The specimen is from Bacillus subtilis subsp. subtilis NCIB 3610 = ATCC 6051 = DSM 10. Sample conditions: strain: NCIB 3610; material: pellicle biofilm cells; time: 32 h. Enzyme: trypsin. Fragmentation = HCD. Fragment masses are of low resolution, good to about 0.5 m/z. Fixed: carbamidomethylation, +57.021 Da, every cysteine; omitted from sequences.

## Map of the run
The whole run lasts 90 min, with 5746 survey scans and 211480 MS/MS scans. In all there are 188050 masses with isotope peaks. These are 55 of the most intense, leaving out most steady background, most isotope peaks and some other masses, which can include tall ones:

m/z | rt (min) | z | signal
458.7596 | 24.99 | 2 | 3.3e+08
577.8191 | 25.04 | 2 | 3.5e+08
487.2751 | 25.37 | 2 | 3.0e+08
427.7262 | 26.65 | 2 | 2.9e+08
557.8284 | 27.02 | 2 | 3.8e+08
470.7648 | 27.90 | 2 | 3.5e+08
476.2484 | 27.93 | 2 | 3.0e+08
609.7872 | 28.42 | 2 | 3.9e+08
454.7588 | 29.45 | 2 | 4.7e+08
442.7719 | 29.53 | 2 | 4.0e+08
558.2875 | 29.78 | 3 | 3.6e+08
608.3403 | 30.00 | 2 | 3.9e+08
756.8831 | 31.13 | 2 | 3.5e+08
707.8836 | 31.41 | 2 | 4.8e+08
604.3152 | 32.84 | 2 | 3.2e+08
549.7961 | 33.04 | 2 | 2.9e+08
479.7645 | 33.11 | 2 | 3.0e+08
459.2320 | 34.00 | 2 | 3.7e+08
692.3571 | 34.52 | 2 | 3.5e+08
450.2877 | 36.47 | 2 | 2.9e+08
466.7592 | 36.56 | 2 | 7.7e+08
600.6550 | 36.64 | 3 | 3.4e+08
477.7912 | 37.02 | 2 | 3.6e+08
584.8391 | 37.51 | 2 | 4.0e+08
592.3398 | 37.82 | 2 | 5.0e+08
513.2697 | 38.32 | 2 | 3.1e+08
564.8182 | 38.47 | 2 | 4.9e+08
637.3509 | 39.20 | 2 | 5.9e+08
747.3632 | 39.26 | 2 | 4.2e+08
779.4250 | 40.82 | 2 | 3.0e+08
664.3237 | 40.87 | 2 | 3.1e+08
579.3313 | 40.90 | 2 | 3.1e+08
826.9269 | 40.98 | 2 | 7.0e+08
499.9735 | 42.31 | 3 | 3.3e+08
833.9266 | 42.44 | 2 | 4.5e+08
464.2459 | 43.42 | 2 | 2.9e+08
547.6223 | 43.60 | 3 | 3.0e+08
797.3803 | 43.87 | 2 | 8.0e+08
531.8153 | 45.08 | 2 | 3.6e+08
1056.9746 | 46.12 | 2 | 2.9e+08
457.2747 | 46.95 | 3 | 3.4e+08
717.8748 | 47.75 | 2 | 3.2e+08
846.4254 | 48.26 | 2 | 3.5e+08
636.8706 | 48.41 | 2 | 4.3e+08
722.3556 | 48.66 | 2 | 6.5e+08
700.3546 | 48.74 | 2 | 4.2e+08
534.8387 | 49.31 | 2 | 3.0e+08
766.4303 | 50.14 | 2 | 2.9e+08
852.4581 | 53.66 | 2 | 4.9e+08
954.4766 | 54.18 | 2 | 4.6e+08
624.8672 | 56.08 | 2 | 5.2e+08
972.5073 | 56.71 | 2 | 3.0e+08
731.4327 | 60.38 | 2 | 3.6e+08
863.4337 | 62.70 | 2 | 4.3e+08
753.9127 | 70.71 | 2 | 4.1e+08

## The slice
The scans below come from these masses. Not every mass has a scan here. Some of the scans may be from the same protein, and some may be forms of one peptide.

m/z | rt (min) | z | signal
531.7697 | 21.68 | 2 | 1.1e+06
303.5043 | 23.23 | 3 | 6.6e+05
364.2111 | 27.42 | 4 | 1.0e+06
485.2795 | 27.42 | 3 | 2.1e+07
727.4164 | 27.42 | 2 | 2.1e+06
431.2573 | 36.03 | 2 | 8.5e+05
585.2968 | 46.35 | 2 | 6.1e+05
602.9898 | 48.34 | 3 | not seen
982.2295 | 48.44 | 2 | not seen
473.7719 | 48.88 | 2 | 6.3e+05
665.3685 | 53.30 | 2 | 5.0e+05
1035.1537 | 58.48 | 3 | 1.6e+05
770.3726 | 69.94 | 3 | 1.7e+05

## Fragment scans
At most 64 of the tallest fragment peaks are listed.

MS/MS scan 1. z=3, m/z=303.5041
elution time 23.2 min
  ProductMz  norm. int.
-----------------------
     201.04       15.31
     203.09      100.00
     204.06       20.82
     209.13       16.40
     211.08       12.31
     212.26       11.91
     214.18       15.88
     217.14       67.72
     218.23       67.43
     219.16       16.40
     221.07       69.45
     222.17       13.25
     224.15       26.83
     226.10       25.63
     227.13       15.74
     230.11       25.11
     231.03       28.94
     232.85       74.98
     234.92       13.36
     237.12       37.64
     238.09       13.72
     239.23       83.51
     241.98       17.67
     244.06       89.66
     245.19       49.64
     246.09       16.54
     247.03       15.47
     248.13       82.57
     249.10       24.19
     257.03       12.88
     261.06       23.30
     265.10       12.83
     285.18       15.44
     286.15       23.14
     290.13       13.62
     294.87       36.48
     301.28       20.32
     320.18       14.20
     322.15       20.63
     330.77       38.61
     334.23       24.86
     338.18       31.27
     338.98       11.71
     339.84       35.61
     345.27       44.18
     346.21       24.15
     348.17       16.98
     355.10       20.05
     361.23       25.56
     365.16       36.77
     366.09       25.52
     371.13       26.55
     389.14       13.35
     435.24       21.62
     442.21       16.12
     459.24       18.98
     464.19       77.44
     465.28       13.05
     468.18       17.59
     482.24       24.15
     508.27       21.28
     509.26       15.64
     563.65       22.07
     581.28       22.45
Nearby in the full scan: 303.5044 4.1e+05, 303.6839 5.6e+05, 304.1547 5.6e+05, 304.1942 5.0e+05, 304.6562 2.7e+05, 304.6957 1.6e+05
What each peak is: none made
Putative peptide: no reliable match

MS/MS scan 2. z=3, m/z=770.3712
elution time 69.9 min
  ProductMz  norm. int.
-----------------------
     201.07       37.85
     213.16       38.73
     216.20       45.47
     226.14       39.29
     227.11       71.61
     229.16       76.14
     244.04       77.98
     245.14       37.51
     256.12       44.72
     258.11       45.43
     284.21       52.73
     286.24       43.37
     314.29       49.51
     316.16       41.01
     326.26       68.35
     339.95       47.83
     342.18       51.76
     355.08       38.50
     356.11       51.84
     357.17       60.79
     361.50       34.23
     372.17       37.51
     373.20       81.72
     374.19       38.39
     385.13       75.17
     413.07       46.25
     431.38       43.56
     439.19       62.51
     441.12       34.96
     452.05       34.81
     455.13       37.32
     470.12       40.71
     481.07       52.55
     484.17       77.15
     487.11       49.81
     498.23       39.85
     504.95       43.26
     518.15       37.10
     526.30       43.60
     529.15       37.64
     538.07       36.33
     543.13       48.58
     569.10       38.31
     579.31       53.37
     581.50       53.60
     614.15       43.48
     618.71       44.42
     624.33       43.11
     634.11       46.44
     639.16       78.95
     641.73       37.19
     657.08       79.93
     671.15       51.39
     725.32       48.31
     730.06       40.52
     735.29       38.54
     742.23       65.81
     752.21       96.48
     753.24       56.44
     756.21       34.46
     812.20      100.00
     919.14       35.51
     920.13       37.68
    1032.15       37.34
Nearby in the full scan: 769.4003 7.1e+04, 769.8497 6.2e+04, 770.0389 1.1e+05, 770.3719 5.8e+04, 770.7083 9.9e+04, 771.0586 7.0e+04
What each peak is: none made
Putative peptide: not identified

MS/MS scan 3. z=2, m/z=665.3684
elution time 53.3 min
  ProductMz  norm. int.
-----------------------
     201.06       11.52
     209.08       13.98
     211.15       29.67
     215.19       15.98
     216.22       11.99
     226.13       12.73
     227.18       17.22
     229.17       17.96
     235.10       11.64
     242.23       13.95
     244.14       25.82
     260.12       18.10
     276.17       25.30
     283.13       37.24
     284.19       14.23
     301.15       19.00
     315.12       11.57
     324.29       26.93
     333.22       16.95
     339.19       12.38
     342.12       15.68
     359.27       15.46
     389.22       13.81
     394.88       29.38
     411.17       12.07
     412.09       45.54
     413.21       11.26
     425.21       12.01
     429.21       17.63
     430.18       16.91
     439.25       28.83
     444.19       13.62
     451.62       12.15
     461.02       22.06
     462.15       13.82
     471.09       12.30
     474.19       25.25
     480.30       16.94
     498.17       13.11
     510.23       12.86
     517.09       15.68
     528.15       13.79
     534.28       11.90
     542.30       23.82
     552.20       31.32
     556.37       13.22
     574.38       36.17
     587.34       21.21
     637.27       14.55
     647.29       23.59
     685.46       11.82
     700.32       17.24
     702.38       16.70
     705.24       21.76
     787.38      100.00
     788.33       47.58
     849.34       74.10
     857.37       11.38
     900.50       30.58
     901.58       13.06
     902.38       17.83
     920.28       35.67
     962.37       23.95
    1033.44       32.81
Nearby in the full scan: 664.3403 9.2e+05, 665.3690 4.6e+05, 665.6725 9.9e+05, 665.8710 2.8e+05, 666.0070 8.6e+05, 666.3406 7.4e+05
What each peak is: y2 260.12, y3 359.27, y4 474.19, y5 587.34, y6 700.32, y7 787.38, y8 900.50, b3 301.15, b3-H2O 283.13, b4-H2O 412.09, b4-H2O isotope 413.21, y7 isotope 788.33, y8 isotope 901.58
Putative peptide: EGNEISLIDVLK (prob. 0.99)
Source protein: RNA polymerase sigma-K factor (sigK, P12254)

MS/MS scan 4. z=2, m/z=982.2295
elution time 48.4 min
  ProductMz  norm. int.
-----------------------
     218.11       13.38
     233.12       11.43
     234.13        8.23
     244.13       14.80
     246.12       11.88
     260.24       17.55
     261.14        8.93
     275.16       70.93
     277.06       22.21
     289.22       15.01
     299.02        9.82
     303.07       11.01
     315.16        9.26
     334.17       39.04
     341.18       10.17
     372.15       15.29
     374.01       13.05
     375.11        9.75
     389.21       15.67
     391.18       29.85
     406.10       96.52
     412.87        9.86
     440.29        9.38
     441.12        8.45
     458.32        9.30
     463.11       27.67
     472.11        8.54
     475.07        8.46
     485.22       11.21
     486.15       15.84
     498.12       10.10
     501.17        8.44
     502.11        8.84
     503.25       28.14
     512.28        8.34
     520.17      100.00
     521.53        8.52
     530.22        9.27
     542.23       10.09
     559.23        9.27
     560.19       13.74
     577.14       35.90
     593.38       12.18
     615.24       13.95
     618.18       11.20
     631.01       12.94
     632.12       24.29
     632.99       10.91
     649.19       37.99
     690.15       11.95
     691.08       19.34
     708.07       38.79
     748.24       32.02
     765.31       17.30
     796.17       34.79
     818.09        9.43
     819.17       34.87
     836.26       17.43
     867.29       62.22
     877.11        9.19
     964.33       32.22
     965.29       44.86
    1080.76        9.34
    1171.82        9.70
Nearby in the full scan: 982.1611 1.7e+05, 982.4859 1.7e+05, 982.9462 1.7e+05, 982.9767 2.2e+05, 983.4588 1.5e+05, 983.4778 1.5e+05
What each peak is: none made
Putative peptide: no peptide assigned

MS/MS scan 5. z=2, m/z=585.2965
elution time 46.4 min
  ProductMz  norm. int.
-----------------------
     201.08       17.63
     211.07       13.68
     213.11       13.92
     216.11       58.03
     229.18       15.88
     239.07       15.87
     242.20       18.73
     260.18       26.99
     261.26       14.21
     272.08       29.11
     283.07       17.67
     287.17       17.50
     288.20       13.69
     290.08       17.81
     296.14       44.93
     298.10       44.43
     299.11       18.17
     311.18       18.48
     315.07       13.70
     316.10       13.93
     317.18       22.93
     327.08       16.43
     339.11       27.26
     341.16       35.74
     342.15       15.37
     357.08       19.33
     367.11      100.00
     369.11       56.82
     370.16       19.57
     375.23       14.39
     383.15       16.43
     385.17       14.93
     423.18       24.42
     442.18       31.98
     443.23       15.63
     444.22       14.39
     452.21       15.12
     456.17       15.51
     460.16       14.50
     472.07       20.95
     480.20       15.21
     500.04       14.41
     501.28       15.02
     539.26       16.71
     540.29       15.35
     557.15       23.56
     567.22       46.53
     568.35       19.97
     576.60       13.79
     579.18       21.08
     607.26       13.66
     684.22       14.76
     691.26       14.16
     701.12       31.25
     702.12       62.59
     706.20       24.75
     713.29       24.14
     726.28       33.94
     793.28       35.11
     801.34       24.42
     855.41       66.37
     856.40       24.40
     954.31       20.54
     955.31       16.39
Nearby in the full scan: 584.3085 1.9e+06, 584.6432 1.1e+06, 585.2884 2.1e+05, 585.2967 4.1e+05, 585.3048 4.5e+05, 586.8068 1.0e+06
What each peak is: y2 260.18, y3 317.18, y5 579.18, y6 726.28, y7 855.41, b3 216.11, b4 315.07, y2-H2O 242.20, a4 287.17, y7 isotope 856.40
Putative peptide: SGAVEFFDGLK (prob. 0.90)
Source protein: Putative ATP-dependent helicase/translocase YwqA (ywqA, P94593)

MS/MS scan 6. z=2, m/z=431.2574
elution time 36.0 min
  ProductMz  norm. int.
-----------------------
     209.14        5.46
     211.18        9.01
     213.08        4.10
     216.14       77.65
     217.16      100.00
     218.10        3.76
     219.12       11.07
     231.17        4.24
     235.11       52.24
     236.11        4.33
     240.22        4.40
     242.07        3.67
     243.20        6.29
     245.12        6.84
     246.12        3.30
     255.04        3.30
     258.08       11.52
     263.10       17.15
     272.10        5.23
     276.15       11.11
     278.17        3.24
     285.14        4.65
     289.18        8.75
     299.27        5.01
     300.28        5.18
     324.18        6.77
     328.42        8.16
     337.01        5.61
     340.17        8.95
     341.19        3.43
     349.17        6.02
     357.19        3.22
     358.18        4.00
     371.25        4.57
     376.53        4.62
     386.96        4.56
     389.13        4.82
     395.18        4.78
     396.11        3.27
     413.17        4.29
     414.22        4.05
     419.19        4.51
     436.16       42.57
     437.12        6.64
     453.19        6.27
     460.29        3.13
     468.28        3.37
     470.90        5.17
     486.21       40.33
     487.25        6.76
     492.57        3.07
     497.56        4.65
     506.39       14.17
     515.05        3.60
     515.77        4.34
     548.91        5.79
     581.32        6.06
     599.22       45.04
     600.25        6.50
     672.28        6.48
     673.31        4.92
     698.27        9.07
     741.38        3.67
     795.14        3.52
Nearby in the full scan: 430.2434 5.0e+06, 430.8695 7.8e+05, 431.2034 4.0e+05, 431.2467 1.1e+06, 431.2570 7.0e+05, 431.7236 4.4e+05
What each peak is: y2 276.15, y3 389.13, y4 486.21, y5 599.22, y6 698.27, b2 263.10, y2-H2O 258.08, y4-H2O 468.28, y5-H2O 581.32, b2-H2O 245.12, b3-H2O 358.18, a2 235.11, y4 isotope 487.25, y5 isotope 600.25
Putative peptide: YVLPIEK (prob. 0.99)
Source protein: Putative ATP-dependent helicase/translocase YwqA (ywqA, P94593)

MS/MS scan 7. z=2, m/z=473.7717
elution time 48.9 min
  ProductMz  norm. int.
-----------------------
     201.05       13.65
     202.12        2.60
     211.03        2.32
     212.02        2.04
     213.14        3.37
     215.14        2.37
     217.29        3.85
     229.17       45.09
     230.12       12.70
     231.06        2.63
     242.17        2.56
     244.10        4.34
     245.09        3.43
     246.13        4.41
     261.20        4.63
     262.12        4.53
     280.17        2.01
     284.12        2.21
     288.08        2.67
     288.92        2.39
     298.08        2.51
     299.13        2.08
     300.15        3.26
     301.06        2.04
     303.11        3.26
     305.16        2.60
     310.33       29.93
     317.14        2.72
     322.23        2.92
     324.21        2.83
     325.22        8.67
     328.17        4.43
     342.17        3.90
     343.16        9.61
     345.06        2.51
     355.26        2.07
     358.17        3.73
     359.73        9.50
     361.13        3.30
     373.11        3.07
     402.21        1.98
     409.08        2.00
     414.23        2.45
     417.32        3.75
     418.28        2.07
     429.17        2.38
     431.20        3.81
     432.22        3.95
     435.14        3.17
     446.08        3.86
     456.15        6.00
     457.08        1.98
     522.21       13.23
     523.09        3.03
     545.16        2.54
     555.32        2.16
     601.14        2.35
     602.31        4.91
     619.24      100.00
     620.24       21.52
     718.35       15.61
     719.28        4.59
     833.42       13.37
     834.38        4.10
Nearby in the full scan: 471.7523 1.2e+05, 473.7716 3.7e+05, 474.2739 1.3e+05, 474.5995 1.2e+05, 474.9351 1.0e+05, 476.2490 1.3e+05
What each peak is: y2 322.23, y3 435.14, y4 522.21, y5 619.24, y5^2 310.33, y6 718.35, y6^2 359.73, y7 833.42, b2 229.17, b3 328.17, y2-NH3 305.16, y5-NH3 602.31, b2-H2O 211.03, a2 201.05, a3 300.15, y4 isotope 523.09, y5 isotope 620.24, y6 isotope 719.28, y7 isotope 834.38
Putative peptide: LDVPSLFR (prob. 0.99)
Source protein: Protein-glutamine gamma-glutamyltransferase (tgl, P40746)

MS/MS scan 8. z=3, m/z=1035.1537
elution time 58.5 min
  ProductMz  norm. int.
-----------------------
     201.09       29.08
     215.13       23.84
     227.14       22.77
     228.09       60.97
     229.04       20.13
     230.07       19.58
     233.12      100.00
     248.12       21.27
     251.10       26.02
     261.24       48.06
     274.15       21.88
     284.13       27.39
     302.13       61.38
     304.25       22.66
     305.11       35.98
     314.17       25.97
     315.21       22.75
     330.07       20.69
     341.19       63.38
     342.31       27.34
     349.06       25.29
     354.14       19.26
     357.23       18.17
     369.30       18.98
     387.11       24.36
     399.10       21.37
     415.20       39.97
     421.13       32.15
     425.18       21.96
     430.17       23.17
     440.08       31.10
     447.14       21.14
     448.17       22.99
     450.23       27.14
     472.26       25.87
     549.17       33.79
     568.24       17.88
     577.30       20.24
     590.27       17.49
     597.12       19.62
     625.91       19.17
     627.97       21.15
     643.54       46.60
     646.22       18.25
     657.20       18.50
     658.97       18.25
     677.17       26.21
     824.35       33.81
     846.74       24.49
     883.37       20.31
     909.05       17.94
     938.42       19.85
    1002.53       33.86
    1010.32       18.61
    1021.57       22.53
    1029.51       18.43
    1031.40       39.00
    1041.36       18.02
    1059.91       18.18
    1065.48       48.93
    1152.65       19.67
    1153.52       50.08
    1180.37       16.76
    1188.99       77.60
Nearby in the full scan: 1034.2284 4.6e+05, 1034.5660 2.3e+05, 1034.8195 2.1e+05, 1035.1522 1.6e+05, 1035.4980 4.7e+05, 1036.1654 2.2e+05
What each peak is: y3 349.06, y4 448.17, y5 549.17, y6 677.17, y7 824.35, y9 1065.48, y16^2 938.42, y18^2 1002.53, y19^2 1059.91, y21^2 1153.52, y22^2 1188.99, b3 421.13, y4-H2O 430.17, a2 233.12
Putative peptide: FLCSGYAADDGAALHFINDQLFQTVSSR (prob. 0.90)
Source protein: Uncharacterized peptidase YgaJ (ygaJ, P71089)

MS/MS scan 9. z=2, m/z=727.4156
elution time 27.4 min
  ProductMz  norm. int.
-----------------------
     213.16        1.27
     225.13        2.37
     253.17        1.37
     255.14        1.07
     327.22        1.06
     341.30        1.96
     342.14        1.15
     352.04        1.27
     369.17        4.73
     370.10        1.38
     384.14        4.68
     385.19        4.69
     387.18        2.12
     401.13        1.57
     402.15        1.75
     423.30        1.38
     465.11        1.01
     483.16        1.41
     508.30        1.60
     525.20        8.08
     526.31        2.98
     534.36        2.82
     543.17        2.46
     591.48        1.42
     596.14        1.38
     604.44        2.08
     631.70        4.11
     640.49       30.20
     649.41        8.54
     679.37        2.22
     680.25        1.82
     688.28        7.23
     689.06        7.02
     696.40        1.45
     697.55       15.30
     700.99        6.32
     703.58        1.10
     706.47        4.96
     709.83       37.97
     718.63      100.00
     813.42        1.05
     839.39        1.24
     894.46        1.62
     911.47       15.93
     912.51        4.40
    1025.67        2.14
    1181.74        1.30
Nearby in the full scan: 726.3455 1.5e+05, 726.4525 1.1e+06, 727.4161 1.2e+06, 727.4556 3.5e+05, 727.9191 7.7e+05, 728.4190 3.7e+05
What each peak is: y3 387.18, y4 543.17, y12^2 649.41, b9 911.47, b10^2 534.36, y3-H2O 369.17, y4-H2O 525.20, b12^2 or y12-H2O^2 640.49, prec-H2O^2 718.63, b9 isotope 912.51
Putative peptide: RIAVVGLSDRPDR (prob. 0.99)
Source protein: Uncharacterized protein YneT (yneT, Q45065)

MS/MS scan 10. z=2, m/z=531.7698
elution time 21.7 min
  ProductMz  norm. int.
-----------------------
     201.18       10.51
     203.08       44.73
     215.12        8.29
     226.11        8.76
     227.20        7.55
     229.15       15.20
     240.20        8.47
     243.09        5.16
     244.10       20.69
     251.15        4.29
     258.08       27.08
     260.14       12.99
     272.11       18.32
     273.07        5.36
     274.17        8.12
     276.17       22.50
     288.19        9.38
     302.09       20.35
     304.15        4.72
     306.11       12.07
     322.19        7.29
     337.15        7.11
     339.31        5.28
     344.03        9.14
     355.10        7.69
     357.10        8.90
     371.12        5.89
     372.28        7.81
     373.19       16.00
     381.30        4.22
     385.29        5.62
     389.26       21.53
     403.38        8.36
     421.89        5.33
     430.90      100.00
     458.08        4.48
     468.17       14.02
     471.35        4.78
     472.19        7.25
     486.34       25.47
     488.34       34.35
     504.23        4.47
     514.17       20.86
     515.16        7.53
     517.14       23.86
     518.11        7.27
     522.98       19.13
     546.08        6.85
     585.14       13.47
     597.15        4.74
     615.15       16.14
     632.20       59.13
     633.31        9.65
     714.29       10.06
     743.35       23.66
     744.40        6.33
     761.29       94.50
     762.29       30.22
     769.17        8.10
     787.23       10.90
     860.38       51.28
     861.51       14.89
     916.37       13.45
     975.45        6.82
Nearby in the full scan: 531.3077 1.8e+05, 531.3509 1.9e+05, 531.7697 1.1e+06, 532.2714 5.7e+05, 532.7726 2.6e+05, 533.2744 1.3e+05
What each peak is: y2 260.14, y3 389.26, y5 632.20, y6 761.29, y6^2 381.30, b2 201.18, b3 302.09, b8 916.37, y2-NH3 243.09, y3-H2O 371.12, a3 274.17, prec-H2O^2 522.98, y5 isotope 633.31, y6 isotope 762.29
Putative peptide: LSTENEELK (prob. 0.99)
Source protein: Uncharacterized protein (SC09_Contig17orf00432, A0A0D1KX04)

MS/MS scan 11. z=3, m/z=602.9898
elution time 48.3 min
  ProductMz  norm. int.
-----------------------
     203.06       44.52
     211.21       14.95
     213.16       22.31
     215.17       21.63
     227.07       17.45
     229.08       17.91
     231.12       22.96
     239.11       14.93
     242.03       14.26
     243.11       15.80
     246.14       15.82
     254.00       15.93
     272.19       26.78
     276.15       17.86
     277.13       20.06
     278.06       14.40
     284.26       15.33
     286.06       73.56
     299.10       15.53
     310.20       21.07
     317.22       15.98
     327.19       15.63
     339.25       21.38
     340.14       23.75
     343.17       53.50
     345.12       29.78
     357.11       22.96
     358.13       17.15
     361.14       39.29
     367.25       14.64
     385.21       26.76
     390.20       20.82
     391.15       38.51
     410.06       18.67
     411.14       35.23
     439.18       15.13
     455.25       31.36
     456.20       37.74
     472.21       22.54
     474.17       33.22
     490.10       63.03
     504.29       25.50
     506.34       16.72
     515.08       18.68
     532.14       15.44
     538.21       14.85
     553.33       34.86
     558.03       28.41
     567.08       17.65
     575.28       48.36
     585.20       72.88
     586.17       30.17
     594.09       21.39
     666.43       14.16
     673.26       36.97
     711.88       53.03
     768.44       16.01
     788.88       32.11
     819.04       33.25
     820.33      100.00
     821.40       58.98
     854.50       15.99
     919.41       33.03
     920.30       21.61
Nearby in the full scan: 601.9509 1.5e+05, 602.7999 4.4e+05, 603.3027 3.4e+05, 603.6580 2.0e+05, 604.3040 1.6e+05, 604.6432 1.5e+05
What each peak is: y2 246.14, y3 343.17, y4 456.20, y5 553.33, y6 666.43, y9^2 490.10, y14^2 788.88, y15^2 854.50, b2 231.12, a2 203.06, y2-NH3 or y4^2 229.08
Putative peptide: VMMAEHEIAEIPLPVK (prob. 0.99)
Source protein: Uncharacterized peptidase YgaJ (ygaJ, P71089)

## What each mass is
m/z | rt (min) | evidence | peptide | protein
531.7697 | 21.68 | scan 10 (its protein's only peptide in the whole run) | LSTENEELK | Uncharacterized protein (A0A0D1KX04) (rests on one peptide)
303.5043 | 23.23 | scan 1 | unknown | -
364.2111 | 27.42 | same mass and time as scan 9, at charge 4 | RIAVVGLSDRPDR | yneT
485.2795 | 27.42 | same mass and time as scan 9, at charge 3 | RIAVVGLSDRPDR | yneT
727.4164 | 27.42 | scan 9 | RIAVVGLSDRPDR | yneT
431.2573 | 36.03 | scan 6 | YVLPIEK | ywqA
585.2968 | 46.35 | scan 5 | SGAVEFFDGLK | ywqA
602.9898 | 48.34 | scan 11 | VMMAEHEIAEIPLPVK | ygaJ
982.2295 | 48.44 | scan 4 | unknown | -
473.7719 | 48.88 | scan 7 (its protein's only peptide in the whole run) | LDVPSLFR | tgl (rests on one peptide)
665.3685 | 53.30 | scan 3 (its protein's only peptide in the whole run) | EGNEISLIDVLK | sigK (rests on one peptide)
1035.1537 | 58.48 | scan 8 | FLCSGYAADDGAALHFINDQLFQTVSSR | ygaJ
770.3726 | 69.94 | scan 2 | unknown | -

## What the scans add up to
- Scans 5 and 6: 2 peptides of Putative ATP-dependent helicase/translocase YwqA (ywqA, P94593). These scans cover residues 221-231 and 637-643 of its 922 residues.
- Scans 8 and 11: 2 peptides of Uncharacterized peptidase YgaJ (ygaJ, P71089). These scans cover residues 177-204 and 212-227 of its 230 residues.